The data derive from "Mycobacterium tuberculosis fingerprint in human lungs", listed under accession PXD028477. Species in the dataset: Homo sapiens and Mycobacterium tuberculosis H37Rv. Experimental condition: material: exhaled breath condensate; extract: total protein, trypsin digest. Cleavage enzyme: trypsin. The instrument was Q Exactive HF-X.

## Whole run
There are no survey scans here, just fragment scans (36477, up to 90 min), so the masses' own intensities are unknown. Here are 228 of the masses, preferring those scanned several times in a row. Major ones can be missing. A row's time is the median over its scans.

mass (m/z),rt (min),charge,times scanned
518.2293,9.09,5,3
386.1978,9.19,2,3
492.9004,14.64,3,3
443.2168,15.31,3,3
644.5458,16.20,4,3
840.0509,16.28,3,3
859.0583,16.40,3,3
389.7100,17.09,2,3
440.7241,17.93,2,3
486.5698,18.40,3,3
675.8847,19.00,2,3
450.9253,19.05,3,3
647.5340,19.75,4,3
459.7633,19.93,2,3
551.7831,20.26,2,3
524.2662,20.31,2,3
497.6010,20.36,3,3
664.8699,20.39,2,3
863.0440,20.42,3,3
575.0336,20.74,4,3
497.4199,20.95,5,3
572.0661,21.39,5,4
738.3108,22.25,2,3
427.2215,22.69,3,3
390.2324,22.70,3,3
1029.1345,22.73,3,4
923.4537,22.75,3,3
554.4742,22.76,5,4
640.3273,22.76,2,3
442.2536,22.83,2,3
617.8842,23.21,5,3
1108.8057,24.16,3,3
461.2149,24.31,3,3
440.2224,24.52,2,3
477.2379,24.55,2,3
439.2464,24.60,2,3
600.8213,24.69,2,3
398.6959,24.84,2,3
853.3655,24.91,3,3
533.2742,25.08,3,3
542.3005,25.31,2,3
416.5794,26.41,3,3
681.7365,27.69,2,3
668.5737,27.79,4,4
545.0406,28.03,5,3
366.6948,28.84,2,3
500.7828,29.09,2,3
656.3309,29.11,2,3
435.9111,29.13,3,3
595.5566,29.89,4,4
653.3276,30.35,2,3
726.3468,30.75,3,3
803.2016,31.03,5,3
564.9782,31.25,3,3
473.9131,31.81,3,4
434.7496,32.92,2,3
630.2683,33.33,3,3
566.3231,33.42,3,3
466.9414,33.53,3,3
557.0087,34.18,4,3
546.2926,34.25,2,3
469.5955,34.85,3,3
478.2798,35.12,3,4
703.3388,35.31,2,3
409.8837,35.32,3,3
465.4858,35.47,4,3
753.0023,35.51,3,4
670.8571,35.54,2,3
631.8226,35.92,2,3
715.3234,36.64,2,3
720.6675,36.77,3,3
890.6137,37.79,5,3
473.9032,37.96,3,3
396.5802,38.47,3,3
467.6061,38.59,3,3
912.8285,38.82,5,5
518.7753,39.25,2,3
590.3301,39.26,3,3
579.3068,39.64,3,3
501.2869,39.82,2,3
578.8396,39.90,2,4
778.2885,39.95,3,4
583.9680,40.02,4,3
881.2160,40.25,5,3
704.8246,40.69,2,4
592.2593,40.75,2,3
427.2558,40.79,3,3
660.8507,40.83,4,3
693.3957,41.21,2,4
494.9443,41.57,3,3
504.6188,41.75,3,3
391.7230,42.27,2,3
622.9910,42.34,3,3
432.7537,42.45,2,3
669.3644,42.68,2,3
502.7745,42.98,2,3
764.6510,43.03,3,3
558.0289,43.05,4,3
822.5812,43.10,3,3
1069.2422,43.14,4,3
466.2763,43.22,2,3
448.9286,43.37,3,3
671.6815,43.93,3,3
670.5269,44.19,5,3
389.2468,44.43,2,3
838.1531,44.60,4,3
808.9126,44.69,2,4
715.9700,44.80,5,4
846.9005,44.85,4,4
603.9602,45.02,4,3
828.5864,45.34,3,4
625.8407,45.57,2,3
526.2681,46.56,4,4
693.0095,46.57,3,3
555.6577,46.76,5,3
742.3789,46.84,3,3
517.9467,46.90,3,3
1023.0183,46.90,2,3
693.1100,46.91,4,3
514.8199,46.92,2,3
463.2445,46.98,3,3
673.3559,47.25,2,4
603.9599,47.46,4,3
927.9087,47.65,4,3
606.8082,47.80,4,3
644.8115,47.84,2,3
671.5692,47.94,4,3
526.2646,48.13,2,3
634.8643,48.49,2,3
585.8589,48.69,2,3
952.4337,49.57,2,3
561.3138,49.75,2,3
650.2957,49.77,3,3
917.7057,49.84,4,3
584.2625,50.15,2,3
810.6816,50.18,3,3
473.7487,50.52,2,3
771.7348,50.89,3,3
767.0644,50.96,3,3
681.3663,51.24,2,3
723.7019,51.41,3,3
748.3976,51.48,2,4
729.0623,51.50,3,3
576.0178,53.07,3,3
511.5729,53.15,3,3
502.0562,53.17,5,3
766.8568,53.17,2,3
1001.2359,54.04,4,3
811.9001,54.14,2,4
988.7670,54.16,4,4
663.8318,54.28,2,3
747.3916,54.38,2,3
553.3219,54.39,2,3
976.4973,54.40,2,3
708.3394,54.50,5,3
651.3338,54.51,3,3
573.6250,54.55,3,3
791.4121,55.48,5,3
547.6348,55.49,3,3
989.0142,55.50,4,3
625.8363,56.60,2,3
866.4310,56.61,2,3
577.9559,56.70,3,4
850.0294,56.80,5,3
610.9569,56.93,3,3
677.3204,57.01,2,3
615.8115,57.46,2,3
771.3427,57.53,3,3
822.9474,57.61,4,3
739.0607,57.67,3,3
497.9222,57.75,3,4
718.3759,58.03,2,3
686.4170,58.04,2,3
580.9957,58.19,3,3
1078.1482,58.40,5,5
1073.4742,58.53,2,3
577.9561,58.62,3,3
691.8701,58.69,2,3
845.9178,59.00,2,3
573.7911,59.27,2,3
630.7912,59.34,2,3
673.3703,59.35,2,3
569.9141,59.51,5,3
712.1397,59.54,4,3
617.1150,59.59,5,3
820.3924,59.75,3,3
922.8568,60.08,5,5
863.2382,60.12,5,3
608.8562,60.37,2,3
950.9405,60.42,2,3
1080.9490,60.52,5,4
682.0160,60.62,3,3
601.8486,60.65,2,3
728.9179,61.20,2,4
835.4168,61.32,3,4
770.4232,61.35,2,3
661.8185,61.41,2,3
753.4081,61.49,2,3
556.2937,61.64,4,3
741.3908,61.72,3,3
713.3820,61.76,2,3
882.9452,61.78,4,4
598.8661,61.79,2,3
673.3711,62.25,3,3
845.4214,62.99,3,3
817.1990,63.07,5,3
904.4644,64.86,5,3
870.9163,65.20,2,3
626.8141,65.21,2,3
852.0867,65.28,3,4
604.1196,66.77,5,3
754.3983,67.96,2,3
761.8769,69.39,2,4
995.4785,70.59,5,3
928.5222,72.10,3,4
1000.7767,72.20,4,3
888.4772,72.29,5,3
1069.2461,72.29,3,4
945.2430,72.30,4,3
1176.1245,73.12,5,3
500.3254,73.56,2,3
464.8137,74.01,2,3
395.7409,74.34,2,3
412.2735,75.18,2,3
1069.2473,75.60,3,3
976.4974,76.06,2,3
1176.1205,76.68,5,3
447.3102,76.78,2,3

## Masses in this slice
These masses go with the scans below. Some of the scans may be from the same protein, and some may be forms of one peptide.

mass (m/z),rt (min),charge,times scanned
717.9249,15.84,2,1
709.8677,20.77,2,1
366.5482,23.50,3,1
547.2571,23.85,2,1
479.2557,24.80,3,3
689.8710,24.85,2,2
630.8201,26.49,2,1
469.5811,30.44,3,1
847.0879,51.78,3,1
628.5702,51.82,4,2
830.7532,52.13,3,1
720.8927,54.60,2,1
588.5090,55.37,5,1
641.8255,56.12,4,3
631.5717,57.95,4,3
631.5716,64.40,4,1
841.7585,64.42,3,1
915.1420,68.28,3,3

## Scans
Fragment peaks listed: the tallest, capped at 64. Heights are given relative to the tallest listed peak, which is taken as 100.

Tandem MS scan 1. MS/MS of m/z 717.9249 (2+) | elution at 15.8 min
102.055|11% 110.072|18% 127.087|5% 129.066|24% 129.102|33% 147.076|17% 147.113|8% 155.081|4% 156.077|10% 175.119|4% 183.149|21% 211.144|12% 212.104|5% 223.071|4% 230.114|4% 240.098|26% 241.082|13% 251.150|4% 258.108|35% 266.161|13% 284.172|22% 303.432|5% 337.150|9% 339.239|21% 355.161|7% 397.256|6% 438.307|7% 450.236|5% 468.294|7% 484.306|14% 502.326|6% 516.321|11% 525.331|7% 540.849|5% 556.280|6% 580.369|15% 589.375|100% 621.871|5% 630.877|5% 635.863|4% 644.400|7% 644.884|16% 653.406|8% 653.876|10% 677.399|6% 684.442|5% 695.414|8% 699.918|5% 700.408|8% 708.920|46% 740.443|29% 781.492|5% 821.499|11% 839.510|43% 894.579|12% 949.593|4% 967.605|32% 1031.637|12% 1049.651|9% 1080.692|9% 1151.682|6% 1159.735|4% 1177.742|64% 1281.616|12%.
Interpretation: EQPLKVSK[Carbamidomethyl]ALHK
Confidence: likely
Labelled peaks: 102.055 is a1, 110.072 is imm. H, 129.102 is y1-H2O, 147.113 is y1, 183.149 is internal PL-CO, 211.144 is internal PL, 230.114 is a2, 240.098 is b2-H2O, 241.082 is b2-NH3, 251.150 is internal LH, 258.108 is b2, 266.161 is y2-H2O, 284.172 is y2, 337.150 is b3-H2O, 339.239 is internal PLK, 355.161 is b3, 397.256 is y3, 438.307 is internal PLKV, 450.236 is b4-H2O, 468.294 is y4, 484.306 is y8++, 540.849 is y9++, 580.369 is y10-H2O++, 589.375 is y10++, 635.863 is b11-H2O++, 644.400 is y11-H2O++, 653.406 is y5, 677.399 is b6-H2O, 695.414 is b6, 708.920 is p-H2O++, 740.443 is y6, 821.499 is y7-H2O, 839.510 is y7, 949.593 is y8-H2O, 967.605 is y8, 1080.692 is y9, 1151.682 is b10, 1159.735 is y10-H2O, 1177.742 is y10

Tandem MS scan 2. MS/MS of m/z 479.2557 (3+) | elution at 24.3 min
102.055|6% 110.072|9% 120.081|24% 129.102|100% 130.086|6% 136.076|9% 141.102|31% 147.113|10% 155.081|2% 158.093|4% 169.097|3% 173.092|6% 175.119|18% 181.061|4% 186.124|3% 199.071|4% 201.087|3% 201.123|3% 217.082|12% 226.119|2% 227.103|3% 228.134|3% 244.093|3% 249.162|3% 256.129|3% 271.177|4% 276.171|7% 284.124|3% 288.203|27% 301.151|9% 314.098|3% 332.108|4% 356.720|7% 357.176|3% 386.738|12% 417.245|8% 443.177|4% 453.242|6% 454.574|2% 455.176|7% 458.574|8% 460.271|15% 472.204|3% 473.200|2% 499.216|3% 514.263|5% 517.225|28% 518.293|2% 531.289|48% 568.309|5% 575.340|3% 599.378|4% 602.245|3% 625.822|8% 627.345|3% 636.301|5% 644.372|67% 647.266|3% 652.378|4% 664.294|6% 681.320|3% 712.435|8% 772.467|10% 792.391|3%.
Interpretation: K[Carbamidomethyl]DTDFKLNELR
Confidence: toss-up
Other contenders: [Carbamidomethyl]-KDTDFKLNELR, long shot
Too few site-determining ions to place the modification firmly.
Labelled peaks, assuming the first: 102.055 is imm. E, 120.081 is imm. F, 158.093 is y1-NH3, 175.119 is y1, 199.071 is internal DT-H2O, 217.082 is internal DT, 228.134 is internal LN, 244.093 is internal NE, 271.177 is y2-NH3, 276.171 is internal FK, 284.124 is b2-NH3, 288.203 is y2, 301.151 is b2, 314.098 is internal DTD-H2O, 332.108 is internal DTD, 357.176 is internal LNE, 386.738 is y6++, 417.245 is y3, 453.242 is b7++, 460.271 is y7++, 499.216 is b4-H2O, 514.263 is y4-NH3, 517.225 is b4, 531.289 is y4, 568.309 is y9++, 625.822 is y10++, 627.345 is y5-NH3, 636.301 is a5, 644.372 is y5, 647.266 is b5-NH3, 664.294 is b5, 772.467 is y6, 792.391 is b6

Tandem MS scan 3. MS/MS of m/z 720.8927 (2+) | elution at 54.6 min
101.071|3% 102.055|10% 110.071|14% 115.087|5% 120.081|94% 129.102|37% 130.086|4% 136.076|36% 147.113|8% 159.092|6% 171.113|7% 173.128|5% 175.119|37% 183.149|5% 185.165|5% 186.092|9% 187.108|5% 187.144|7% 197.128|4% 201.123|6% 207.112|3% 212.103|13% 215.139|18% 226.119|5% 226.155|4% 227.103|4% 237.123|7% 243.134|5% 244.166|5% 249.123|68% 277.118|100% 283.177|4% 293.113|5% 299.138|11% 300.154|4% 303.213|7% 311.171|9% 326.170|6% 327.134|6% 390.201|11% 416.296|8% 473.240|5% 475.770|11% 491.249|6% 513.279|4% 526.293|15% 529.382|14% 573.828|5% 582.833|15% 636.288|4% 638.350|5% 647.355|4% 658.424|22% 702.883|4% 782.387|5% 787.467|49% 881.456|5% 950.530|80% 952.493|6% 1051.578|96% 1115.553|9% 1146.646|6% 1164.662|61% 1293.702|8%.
Interpretation: FELTYEELLKR
Confidence: near certain
Labelled peaks: 102.055 is imm. E, 120.081 is imm. F, 136.076 is imm. Y, 175.119 is y1, 187.144 is internal LT-CO, 197.128 is internal LT-H2O, 215.139 is internal LT, 243.134 is internal EL, 249.123 is a2, 277.118 is b2, 293.113 is internal YE, 303.213 is y2, 390.201 is b3, 416.296 is y3, 473.240 is b4-H2O, 475.770 is y7++, 491.249 is b4, 526.293 is y8++, 529.382 is y4, 573.828 is y9-H2O++, 582.833 is y9++, 638.350 is y10-H2O++, 647.355 is y10++, 658.424 is y5, 787.467 is y6, 950.530 is y7, 1051.578 is y8, 1146.646 is y9-H2O, 1164.662 is y9, 1293.702 is y10

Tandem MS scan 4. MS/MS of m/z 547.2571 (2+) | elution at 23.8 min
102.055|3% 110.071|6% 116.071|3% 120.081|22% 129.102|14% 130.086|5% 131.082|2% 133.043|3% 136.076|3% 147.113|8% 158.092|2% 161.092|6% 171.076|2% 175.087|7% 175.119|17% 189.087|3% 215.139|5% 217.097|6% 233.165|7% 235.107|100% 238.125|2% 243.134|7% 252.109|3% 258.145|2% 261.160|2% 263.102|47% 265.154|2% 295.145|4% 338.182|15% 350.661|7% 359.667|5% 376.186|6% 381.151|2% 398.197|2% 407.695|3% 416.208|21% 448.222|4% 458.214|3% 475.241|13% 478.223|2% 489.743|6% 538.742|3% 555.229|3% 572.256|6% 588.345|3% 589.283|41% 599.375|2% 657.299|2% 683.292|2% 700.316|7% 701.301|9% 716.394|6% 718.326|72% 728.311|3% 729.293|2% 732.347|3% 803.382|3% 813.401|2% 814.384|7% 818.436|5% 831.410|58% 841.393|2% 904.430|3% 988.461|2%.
Interpretation: DFLENHYR
Confidence: near certain
Labelled peaks: 102.055 is imm. E, 110.071 is imm. H, 120.081 is imm. F, 136.076 is imm. Y, 158.092 is y1-NH3, 175.119 is y1, 215.139 is internal LE-CO, 233.165 is internal FL-CO, 235.107 is a2, 243.134 is internal LE, 252.109 is internal NH, 261.160 is internal FL, 263.102 is b2, 295.145 is y4++, 338.182 is y2, 350.661 is y5-H2O++, 359.667 is y5++, 376.186 is b3, 381.151 is internal ENH, 407.695 is y6-NH3++, 416.208 is y6++, 458.214 is y3-NH3, 475.241 is y3, 489.743 is y7++, 538.742 is p-NH3++, 572.256 is y4-NH3, 589.283 is y4, 700.316 is y5-H2O, 701.301 is y5-NH3, 718.326 is y5, 813.401 is y6-H2O, 814.384 is y6-NH3, 831.410 is y6

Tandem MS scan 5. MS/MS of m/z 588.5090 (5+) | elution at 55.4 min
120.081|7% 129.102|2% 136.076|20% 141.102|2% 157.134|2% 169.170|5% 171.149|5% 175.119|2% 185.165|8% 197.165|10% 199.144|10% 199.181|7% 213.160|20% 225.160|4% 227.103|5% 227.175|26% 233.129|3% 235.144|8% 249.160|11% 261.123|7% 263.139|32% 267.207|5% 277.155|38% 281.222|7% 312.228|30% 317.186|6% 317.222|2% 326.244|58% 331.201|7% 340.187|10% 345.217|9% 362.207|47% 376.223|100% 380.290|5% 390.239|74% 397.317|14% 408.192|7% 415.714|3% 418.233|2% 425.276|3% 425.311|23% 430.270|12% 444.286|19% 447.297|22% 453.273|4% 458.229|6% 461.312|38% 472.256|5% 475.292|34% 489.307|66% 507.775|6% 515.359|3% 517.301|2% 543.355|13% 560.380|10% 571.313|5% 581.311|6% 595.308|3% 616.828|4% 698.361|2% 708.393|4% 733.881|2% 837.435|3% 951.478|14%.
Interpretation: EGSQGSHVYTKALLAYAFALAGNQERR selected as M+1
Confidence: very likely
Labelled peaks: 120.081 is imm. F, 136.076 is imm. Y, 175.119 is y1, 415.714 is y7++, 472.256 is y8++, 507.775 is y9++, 581.311 is y10++, 616.828 is y11++, 698.361 is y12++, 733.881 is y13++

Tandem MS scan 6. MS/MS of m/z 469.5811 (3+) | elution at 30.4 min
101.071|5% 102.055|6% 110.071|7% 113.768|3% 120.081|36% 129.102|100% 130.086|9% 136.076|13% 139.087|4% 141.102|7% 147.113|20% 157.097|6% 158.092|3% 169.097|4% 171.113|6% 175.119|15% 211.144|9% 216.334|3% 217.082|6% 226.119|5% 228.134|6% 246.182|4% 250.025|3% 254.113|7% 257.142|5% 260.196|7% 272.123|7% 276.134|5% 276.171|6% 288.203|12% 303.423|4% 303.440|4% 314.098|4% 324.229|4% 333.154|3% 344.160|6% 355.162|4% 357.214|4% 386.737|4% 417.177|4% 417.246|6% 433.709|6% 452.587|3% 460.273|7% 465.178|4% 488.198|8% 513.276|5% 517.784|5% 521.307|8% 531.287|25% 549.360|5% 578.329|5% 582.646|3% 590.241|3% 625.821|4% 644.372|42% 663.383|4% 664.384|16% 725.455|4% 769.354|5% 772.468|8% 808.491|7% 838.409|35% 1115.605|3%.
Interpretation: [Formyl]-KDTDFKLNELR
Confidence: toss-up
Other contenders: K[Formyl]DTDFKLNELR, long shot
Too few site-determining ions to place the modification firmly.
Labelled peaks, assuming the first: 102.055 is imm. E, 120.081 is imm. F, 129.102 is a1, 157.097 is b1, 158.092 is y1-NH3, 175.119 is y1, 217.082 is internal DT, 228.134 is internal LN, 254.113 is b2-H2O, 257.142 is y4-H2O++, 272.123 is b2, 276.171 is internal FK, 288.203 is y2, 355.162 is b3-H2O, 386.737 is y6++, 417.246 is y3, 460.273 is y7++, 488.198 is b4, 513.276 is y4-H2O, 517.784 is y8++, 531.287 is y4, 625.821 is y10++, 644.372 is y5, 772.468 is y6

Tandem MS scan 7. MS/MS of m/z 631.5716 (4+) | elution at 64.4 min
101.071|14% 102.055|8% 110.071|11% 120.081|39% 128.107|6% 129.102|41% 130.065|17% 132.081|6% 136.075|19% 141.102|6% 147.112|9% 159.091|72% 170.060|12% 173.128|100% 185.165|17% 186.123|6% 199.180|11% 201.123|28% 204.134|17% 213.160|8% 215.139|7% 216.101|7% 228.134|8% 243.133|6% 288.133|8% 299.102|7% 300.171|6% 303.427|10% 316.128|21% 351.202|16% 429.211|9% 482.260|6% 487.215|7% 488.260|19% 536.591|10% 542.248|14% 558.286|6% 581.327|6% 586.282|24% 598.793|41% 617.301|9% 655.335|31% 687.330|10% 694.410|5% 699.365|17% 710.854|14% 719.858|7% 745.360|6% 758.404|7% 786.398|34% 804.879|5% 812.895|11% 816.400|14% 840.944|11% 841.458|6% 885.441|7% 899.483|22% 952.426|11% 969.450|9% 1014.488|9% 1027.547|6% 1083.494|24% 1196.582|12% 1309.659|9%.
Interpretation: TVGGKEDVIWELLNH[Oxidation]AQEHFGK
Confidence: very likely
Labelled peaks: 101.071 is imm. Q, 102.055 is imm. E, 110.071 is imm. H, 120.081 is imm. F, 129.102 is y1-H2O, 147.112 is y1, 159.091 is imm. W, 173.128 is a2, 185.165 is internal VI-CO, 186.123 is y2-H2O, 201.123 is b2, 204.134 is y2, 213.160 is internal VI, 215.139 is internal EL-CO, 228.134 is internal LN, 243.133 is internal EL, 288.133 is internal WE-CO, 300.171 is internal IW, 316.128 is internal WE, 351.202 is y3, 429.211 is internal IWE, 488.260 is y4, 542.248 is y9++, 598.793 is y10++, 617.301 is y5, 655.335 is y11++, 687.330 is b7, 710.854 is y12-H2O++, 719.858 is y12++, 745.360 is y6, 758.404 is a8, 786.398 is b8, 812.895 is y13++, 816.400 is y7, 899.483 is b9, 952.426 is y8-NH3, 969.450 is y8, 1083.494 is y9, 1196.582 is y10, 1309.659 is y11

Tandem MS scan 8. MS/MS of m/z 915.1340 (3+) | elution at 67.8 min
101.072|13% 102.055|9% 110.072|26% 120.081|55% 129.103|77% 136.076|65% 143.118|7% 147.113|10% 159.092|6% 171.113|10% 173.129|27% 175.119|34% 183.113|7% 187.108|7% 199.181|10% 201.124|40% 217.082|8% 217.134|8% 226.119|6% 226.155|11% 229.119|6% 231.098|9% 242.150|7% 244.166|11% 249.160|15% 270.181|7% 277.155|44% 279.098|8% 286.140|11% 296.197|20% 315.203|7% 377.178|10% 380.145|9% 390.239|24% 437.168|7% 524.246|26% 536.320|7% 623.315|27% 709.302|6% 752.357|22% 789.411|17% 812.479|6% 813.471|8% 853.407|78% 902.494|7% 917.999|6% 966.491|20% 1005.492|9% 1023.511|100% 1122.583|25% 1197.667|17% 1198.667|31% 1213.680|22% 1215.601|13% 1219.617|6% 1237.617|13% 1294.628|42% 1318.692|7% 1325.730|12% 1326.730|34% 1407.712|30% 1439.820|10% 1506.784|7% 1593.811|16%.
Interpretation: LSISETYDLKSVLGDVGITEVFSDR
Confidence: very likely
Labelled peaks: 102.055 is imm. E, 120.081 is imm. F, 136.076 is imm. Y, 143.118 is internal LG-CO, 171.113 is internal LG, 173.129 is a2, 175.119 is y1, 183.113 is b2-H2O, 187.108 is internal SV, 201.124 is b2, 217.082 is internal SE, 229.119 is internal DL, 231.098 is internal ET, 270.181 is internal VLG, 279.098 is internal YD, 286.140 is internal LGD, 296.197 is b3-H2O, 315.203 is internal KSV, 377.178 is y3, 380.145 is internal TYD, 524.246 is y4, 623.315 is y5, 752.357 is y6, 853.407 is y7, 917.999 is y17++, 966.491 is y8, 1005.492 is y9-H2O, 1023.511 is y9, 1122.583 is y10, 1215.601 is y22++, 1219.617 is b11-H2O, 1294.628 is y12, 1318.692 is b12-H2O, 1407.712 is y13, 1593.811 is y15

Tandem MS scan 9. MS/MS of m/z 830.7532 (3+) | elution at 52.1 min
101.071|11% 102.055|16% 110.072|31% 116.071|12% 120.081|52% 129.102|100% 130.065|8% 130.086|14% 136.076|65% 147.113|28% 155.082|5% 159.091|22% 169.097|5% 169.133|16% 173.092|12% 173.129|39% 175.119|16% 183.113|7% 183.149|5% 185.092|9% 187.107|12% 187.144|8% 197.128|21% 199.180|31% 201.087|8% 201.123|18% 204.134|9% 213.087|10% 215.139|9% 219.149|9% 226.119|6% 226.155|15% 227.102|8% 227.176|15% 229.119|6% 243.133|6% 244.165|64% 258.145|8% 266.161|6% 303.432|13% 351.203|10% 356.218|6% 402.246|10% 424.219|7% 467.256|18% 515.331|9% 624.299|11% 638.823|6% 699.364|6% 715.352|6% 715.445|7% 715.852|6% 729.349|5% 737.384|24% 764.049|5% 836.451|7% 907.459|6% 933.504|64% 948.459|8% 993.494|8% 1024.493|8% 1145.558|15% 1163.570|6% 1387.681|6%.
Interpretation: TVGGKEDVIWELLN[Ammonia-loss]HAQEHFGK
Confidence: long shot
Other contenders: TVGGKEDVIWELLNHAQ[Ammonia-loss]EHFGK, long shot
Too few site-determining ions to place the modification firmly.
Labelled peaks, assuming the first: 101.071 is imm. Q, 102.055 is imm. E, 110.072 is imm. H, 120.081 is imm. F, 129.102 is y1-H2O, 130.086 is y1-NH3, 147.113 is y1, 159.091 is imm. W, 173.129 is a2, 183.113 is b2-H2O, 187.107 is y2-NH3, 201.123 is b2, 204.134 is y2, 258.145 is b3, 351.203 is y3, 356.218 is internal ELL, 638.823 is y11++, 764.049 is y20+++, 993.494 is b18-NH3++, 1024.493 is y17++, 1145.558 is y20++, 1163.570 is y10, 1387.681 is y12-H2O

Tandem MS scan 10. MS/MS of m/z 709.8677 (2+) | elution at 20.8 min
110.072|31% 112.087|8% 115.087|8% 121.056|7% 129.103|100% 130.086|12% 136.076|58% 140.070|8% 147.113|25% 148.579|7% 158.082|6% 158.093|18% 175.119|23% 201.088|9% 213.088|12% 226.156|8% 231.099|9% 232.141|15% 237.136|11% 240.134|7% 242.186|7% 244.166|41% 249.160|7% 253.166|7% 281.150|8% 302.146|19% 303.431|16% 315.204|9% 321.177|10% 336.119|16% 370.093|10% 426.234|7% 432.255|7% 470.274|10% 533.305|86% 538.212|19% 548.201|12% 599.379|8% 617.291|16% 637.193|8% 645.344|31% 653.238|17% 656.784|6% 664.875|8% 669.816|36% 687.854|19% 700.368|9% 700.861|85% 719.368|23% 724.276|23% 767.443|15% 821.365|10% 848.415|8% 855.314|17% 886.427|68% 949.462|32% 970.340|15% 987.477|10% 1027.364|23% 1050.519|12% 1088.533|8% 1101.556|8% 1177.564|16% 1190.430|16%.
Interpretation: EALRTEADTISGR
Confidence: near certain
Labelled peaks: 112.087 is imm. R-NH3, 158.093 is y1-NH3, 175.119 is y1, 201.088 is b2, 232.141 is y2, 302.146 is y3-NH3, 432.255 is y4, 470.274 is b4, 533.305 is y5, 645.344 is y12++, 700.368 is b6, 700.861 is p-H2O++, 719.368 is y7, 848.415 is y8, 886.427 is b8, 949.462 is y9, 987.477 is b9, 1088.533 is y10-NH3

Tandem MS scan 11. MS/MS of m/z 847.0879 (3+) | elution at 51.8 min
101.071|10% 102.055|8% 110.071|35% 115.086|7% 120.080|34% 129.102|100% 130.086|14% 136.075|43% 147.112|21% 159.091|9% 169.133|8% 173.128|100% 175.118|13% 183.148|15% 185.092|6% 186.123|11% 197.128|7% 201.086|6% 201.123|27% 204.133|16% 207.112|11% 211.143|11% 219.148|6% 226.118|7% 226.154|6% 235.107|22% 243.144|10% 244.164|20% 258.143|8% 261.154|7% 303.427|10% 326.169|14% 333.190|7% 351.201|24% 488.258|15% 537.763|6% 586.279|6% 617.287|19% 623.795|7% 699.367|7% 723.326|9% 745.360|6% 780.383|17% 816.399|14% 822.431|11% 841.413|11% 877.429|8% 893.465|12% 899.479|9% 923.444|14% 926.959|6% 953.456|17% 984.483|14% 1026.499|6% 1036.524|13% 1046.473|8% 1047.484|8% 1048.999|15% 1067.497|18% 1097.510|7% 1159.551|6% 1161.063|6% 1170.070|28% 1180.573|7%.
Against scan 7, this peptide measures about 15.98 Da heavier. Shared peaks include scan 7's b2, b9, y1, y2, y3, y4, y6 and y7.
Interpretation: TVGGKEDVIW[Dioxidation]ELLNHAQEHFGK
Confidence: very likely
Labelled peaks: 101.071 is imm. Q, 102.055 is imm. E, 110.071 is imm. H, 120.080 is imm. F, 129.102 is y1-H2O, 130.086 is y1-NH3, 147.112 is y1, 159.091 is imm. W, 173.128 is a2, 186.123 is y2-H2O, 201.123 is b2, 204.133 is y2, 243.144 is internal GGK, 258.143 is b3, 333.190 is y3-H2O, 351.201 is y3, 488.258 is y4, 623.795 is b11++, 745.360 is y6, 780.383 is y20+++, 816.399 is y7, 841.413 is p-NH3+++, 877.429 is y14++, 899.479 is b9, 926.959 is y15++, 953.456 is y8, 984.483 is y16++, 1026.499 is b18++, 1048.999 is y17++, 1067.497 is y9, 1159.551 is b20-H2O++, 1161.063 is y20-H2O++, 1170.070 is y20++, 1180.573 is y10

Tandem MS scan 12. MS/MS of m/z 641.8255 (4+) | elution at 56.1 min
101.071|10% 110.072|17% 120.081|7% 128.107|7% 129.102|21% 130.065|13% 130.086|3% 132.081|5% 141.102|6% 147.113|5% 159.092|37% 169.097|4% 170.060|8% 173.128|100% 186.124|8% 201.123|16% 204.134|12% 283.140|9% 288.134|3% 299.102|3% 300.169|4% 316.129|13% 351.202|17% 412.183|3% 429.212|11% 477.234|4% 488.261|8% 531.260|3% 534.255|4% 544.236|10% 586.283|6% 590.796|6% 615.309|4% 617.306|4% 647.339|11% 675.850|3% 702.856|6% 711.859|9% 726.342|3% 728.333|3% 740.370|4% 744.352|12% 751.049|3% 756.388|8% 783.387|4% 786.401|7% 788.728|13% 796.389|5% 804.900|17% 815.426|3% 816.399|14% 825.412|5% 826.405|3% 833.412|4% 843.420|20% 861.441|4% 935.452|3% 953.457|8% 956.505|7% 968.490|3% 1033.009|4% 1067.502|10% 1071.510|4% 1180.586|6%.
Against scan 11, this peptide measures about 25.03 Da heavier. Recurring here: that scan's y1, y2, y3, y4, y7, y8, y9 and y10. Shifted by that mass, divided by the ion's charge: scan 11's y20+++ to 788.728.
Interpretation: TVGGK[Carbamidomethyl]EDVIWELLNHAQEHFGK
Confidence: likely
Labelled peaks: 101.071 is imm. Q, 110.072 is imm. H, 120.081 is imm. F, 129.102 is y1-H2O, 130.086 is y1-NH3, 147.113 is y1, 159.092 is imm. W, 173.128 is a2, 186.124 is y2-H2O, 201.123 is b2, 204.134 is y2, 288.134 is internal WE-CO, 300.169 is internal IW, 316.129 is internal WE, 351.202 is y3, 429.212 is internal IWE, 477.234 is y8++, 488.261 is y4, 534.255 is y9++, 590.796 is y10++, 617.306 is y5, 647.339 is y11++, 702.856 is y12-H2O++, 711.859 is y12++, 726.342 is b7-H2O, 728.333 is y6-NH3, 744.352 is b7, 788.728 is y20+++, 796.389 is y13-NH3++, 804.900 is y13++, 815.426 is a8, 816.399 is y7, 825.412 is b8-H2O, 843.420 is b8, 861.441 is y14++, 935.452 is y8-H2O, 953.457 is y8, 956.505 is b9, 968.490 is y16++, 1033.009 is y17++, 1067.502 is y9, 1180.586 is y10

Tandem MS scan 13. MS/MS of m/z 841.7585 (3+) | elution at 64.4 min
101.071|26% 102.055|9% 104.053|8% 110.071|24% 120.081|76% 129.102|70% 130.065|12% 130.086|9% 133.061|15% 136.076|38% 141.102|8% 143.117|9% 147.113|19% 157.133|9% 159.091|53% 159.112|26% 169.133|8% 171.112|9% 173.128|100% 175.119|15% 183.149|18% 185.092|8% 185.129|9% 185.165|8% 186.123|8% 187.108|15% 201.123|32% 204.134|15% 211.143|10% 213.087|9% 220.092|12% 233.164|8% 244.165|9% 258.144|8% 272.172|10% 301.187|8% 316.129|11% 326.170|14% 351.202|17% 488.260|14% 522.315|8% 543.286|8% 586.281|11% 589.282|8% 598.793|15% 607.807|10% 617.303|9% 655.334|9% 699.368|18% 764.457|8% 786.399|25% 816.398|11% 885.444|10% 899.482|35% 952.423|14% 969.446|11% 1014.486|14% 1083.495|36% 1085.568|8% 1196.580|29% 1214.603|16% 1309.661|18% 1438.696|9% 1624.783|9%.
Same neutral mass as scan 7, in a different charge state and at about the same time. Shared peaks include scan 7's y5, y7, y8, y9, y10, y10++, y11 and y11++.
Interpretation: TVGGKEDVIWELLNH[Oxidation]AQEHFGK
Confidence: very likely
Labelled peaks: 101.071 is imm. Q, 102.055 is imm. E, 110.071 is imm. H, 120.081 is imm. F, 129.102 is y1-H2O, 130.086 is y1-NH3, 147.113 is y1, 159.091 is imm. W, 173.128 is a2, 186.123 is y2-H2O, 187.108 is y2-NH3, 201.123 is b2, 204.134 is y2, 258.144 is b3, 316.129 is internal WE, 351.202 is y3, 488.260 is y4, 543.286 is b10++, 598.793 is y10++, 607.807 is b11++, 617.303 is y5, 655.334 is y11++, 786.399 is b8, 816.398 is y7, 899.482 is b9, 952.423 is y8-NH3, 969.446 is y8, 1083.495 is y9, 1085.568 is b10, 1196.580 is y10, 1214.603 is b11, 1309.661 is y11, 1438.696 is y12, 1624.783 is y13

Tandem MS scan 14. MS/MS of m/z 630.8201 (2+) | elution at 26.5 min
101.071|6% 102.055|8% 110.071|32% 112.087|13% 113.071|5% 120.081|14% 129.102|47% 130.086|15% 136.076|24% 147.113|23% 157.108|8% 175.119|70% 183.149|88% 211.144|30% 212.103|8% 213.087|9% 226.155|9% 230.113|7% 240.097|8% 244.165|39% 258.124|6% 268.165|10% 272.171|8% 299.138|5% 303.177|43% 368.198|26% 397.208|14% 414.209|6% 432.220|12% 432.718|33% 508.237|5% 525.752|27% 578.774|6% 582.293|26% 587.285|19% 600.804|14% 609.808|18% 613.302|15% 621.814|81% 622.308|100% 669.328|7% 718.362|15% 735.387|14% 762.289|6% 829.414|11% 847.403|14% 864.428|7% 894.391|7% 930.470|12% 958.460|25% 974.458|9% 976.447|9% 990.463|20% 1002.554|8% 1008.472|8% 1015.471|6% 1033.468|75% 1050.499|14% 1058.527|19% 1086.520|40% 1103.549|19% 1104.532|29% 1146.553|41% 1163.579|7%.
Interpretation: PLGEEFREGAR
Confidence: near certain
Labelled peaks: 102.055 is imm. E, 112.087 is imm. R-NH3, 120.081 is imm. F, 157.108 is y1-H2O, 175.119 is y1, 183.149 is a2, 211.144 is b2, 268.165 is b3, 303.177 is y3, 368.198 is y6++, 397.208 is b4, 414.209 is y4-H2O, 432.220 is y4, 432.718 is y7++, 525.752 is y9++, 582.293 is y10++, 621.814 is p-H2O++, 622.308 is p-NH3++, 718.362 is y6-NH3, 735.387 is y6, 829.414 is b7, 847.403 is y7-NH3, 864.428 is y7, 930.470 is a8, 958.460 is b8, 976.447 is y8-NH3, 1033.468 is y9-NH3, 1050.499 is y9, 1058.527 is a10, 1086.520 is b10, 1146.553 is y10-NH3, 1163.579 is y10

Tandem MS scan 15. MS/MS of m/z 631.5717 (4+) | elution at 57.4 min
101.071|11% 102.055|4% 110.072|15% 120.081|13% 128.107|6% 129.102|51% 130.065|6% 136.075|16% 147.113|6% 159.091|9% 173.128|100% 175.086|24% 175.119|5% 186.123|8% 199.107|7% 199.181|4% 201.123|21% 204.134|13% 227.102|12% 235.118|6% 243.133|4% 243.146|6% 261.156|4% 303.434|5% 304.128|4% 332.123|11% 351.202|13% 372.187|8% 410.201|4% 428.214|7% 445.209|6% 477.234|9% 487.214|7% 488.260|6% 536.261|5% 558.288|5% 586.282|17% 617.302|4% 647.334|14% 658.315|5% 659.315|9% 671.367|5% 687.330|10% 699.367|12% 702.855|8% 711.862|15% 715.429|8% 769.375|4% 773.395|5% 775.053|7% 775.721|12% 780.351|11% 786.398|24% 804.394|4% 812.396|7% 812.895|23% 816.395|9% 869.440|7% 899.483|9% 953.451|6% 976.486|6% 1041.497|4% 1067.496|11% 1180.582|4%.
Same precursor as scan 7, but 7 min earlier. A modification may sit on another residue here, which would move the fragments between the two sites. Recurring here: that scan's b9, y1, y2, y3, y4, y5, y7 and y13++.
Interpretation: TVGGKEDVIW[Oxidation]ELLNHAQEHFGK
Confidence: very likely
Labelled peaks: 101.071 is imm. Q, 102.055 is imm. E, 110.072 is imm. H, 120.081 is imm. F, 129.102 is y1-H2O, 147.113 is y1, 159.091 is imm. W, 173.128 is a2, 186.123 is y2-H2O, 201.123 is b2, 204.134 is y2, 243.133 is internal EL, 243.146 is internal GGK, 304.128 is internal W[Oxidation]E-CO, 332.123 is internal W[Oxidation]E, 351.202 is y3, 372.187 is internal GGKE, 445.209 is internal IW[Oxidation]E, 477.234 is y8++, 488.260 is y4, 558.288 is internal IW[Oxidation]EL, 617.302 is y5, 647.334 is y11++, 687.330 is b7, 702.855 is y12-H2O++, 711.862 is y12++, 769.375 is b8-NH3, 775.053 is y20+++, 786.398 is b8, 812.895 is y13++, 816.395 is y7, 869.440 is y14++, 899.483 is b9, 953.451 is y8, 976.486 is y16++, 1067.496 is y9, 1180.582 is y10

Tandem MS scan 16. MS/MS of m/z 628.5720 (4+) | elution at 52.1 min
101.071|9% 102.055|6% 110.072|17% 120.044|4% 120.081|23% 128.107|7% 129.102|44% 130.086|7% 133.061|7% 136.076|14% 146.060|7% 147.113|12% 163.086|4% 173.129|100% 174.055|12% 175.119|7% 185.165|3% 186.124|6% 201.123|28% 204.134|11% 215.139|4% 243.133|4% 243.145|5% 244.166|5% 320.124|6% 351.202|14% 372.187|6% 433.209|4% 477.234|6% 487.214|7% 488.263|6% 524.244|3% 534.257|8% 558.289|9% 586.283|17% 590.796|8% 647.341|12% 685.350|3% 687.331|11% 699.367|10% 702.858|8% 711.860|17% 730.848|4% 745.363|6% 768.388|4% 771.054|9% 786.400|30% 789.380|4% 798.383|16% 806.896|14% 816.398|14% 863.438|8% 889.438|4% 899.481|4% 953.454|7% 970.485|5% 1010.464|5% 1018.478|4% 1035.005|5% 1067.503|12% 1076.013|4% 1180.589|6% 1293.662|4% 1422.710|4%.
Compared with scan 13, the neutral mass is about 11.99 Da lighter. Shared peaks include scan 13's b2, b8, b9, y1, y2, y3, y4 and y7.
Interpretation: TVGGKEDVIW[Trp->Kynurenin]ELLNHAQEHFGK
Confidence: very likely
Labelled peaks: 101.071 is imm. Q, 102.055 is imm. E, 110.072 is imm. H, 120.081 is imm. F, 129.102 is y1-H2O, 130.086 is y1-NH3, 147.113 is y1, 173.129 is a2, 186.124 is y2-H2O, 201.123 is b2, 204.134 is y2, 215.139 is internal EL-CO, 243.133 is internal EL, 243.145 is internal GGK, 320.124 is internal W[Trp->Kynurenin]E, 351.202 is y3, 372.187 is internal GGKE, 433.209 is internal IW[Trp->Kynurenin]E, 477.234 is y8++, 488.263 is y4, 534.257 is y9++, 590.796 is y10++, 647.341 is y11++, 687.331 is b7, 702.858 is y12-H2O++, 711.860 is y12++, 745.363 is y6, 768.388 is b8-H2O, 771.054 is y20+++, 786.400 is b8, 798.383 is y7-H2O, 806.896 is y13++, 816.398 is y7, 863.438 is y14++, 899.481 is b9, 953.454 is y8, 970.485 is y16++, 1035.005 is y17++, 1067.503 is y9, 1180.589 is y10, 1293.662 is y11, 1422.710 is y12

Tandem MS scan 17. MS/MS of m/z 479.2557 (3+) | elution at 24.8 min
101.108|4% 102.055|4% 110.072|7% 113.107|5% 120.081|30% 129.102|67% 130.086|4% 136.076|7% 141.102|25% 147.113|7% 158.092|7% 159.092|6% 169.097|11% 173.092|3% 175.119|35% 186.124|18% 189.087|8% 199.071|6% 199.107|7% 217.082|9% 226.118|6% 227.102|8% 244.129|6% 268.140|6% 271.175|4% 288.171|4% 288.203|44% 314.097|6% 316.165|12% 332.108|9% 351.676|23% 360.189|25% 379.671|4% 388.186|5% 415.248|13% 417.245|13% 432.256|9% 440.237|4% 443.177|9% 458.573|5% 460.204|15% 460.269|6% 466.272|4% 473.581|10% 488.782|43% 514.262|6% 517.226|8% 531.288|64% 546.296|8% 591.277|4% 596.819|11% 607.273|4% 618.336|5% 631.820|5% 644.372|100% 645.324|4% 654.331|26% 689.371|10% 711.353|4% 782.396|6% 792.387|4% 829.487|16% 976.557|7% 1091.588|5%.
Interpretation: KDTDFK[Carbamidomethyl]LNELR
Confidence: very likely
Labelled peaks: 101.108 is a1, 102.055 is imm. E, 120.081 is imm. F, 158.092 is y1-NH3, 173.092 is b3++, 175.119 is y1, 189.087 is internal DT-CO, 199.071 is internal DT-H2O, 217.082 is internal DT, 226.118 is b2-H2O, 227.102 is b2-NH3, 244.129 is b2, 271.175 is y2-NH3, 288.203 is y2, 314.097 is internal DTD-H2O, 332.108 is internal DTD, 388.186 is b6-NH3++, 415.248 is y6++, 417.245 is y3, 443.177 is b4-NH3, 460.204 is b4, 473.581 is p-NH3+++, 488.782 is y7++, 514.262 is y4-NH3, 531.288 is y4, 546.296 is y8++, 596.819 is y9++, 607.273 is b5, 644.372 is y5, 645.324 is y10-H2O++, 654.331 is y10++, 792.387 is b6, 829.487 is y6, 976.557 is y7, 1091.588 is y8

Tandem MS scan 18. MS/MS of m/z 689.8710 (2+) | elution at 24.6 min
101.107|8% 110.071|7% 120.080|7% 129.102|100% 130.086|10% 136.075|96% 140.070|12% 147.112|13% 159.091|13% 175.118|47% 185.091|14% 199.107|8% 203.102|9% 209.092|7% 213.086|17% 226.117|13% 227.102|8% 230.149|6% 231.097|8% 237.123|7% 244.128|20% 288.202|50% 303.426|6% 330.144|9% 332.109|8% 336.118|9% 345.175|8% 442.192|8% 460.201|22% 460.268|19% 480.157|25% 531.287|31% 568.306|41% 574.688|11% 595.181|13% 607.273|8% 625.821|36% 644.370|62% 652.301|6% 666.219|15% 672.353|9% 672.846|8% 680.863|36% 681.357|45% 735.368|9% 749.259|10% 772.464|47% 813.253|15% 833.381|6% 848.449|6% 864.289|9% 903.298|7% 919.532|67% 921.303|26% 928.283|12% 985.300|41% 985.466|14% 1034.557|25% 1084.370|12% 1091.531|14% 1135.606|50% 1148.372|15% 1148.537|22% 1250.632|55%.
Relative to scan 17, this peptide measures about 57.02 Da lighter. Recurring here: that scan's b2, b4, b5, y1, y2, y4 and y5. Shifted by that mass, divided by the ion's charge: that scan's b6 to 735.368, y6 to 772.464, y7 to 919.532, y7++ to 460.268, y8 to 1034.557.
Interpretation: KDTDFKLNELR
Confidence: near certain
Labelled peaks: 101.107 is a1, 120.080 is imm. F, 175.118 is y1, 226.117 is b2-H2O, 227.102 is b2-NH3, 244.128 is b2, 288.202 is y2, 332.109 is internal DTD, 345.175 is b3, 442.192 is b4-H2O, 460.201 is b4, 460.268 is y7++, 531.287 is y4, 568.306 is y9++, 607.273 is b5, 625.821 is y10++, 644.370 is y5, 680.863 is p-H2O++, 681.357 is p-NH3++, 735.368 is b6, 772.464 is y6, 848.449 is b7, 919.532 is y7, 1034.557 is y8, 1091.531 is b9, 1135.606 is y9, 1250.632 is y10

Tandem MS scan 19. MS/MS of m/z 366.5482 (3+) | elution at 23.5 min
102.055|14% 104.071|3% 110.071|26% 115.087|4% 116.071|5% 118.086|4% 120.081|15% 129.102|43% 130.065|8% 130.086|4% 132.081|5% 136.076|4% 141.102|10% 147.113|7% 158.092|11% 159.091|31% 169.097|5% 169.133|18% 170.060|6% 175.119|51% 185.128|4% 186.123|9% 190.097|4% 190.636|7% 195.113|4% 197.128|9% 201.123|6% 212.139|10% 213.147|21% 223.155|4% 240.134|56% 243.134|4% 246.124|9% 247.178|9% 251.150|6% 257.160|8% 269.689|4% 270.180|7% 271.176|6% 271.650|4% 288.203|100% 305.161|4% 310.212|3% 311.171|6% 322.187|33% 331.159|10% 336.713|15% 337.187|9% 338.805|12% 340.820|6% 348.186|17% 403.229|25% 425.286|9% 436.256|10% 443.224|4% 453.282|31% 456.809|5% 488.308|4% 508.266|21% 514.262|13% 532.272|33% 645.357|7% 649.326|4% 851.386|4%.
Interpretation: AK[Carbamidomethyl]PVLEDLR
Confidence: toss-up
Other contenders: [Carbamidomethyl]-AKPVLEDLR, long shot
Too few site-determining ions to place the modification firmly.
Labelled peaks, assuming the first: 102.055 is imm. E, 120.081 is b2-H2O++, 158.092 is y1-NH3, 169.097 is b3-NH3++, 169.133 is internal PV-CO, 175.119 is y1, 197.128 is internal PV, 240.134 is b2-NH3, 243.134 is internal LE, 257.160 is b2, 271.176 is y2-NH3, 288.203 is y2, 310.212 is internal PVL, 337.187 is b3-NH3, 403.229 is y3, 425.286 is a4, 436.256 is b4-NH3, 453.282 is b4, 514.262 is y4-H2O, 532.272 is y4, 645.357 is y5

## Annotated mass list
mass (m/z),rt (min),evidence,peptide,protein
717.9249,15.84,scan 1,EQPLKVSK[Carbamidomethyl]ALHK (uncertain),-
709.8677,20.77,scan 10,EALRTEADTISGR,OLFML3
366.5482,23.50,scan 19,AK[Carbamidomethyl]PVLEDLR (only a guess),-
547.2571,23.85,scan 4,DFLENHYR,-
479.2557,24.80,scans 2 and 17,KDTDFK[Carbamidomethyl]LNELR,-
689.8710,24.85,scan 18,KDTDFKLNELR,-
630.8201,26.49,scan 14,PLGEEFREGAR,-
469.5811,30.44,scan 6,[Formyl]-KDTDFKLNELR (site uncertain),-
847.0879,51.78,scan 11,TVGGKEDVIW[Dioxidation]ELLNHAQEHFGK,-
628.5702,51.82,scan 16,TVGGKEDVIW[Trp->Kynurenin]ELLNHAQEHFGK,-
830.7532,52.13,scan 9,TVGGKEDVIWELLN[Ammonia-loss]HAQEHFGK (only a guess),-
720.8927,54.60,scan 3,FELTYEELLKR,-
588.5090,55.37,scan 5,EGSQGSHVYTKALLAYAFALAGNQERR selected as M+1,-
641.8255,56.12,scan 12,TVGGK[Carbamidomethyl]EDVIWELLNHAQEHFGK (uncertain),-
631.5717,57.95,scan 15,TVGGKEDVIW[Oxidation]ELLNHAQEHFGK,-
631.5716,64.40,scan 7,TVGGKEDVIWELLNH[Oxidation]AQEHFGK,-
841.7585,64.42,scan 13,TVGGKEDVIWELLNH[Oxidation]AQEHFGK,-
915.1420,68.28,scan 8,LSISETYDLKSVLGDVGITEVFSDR,-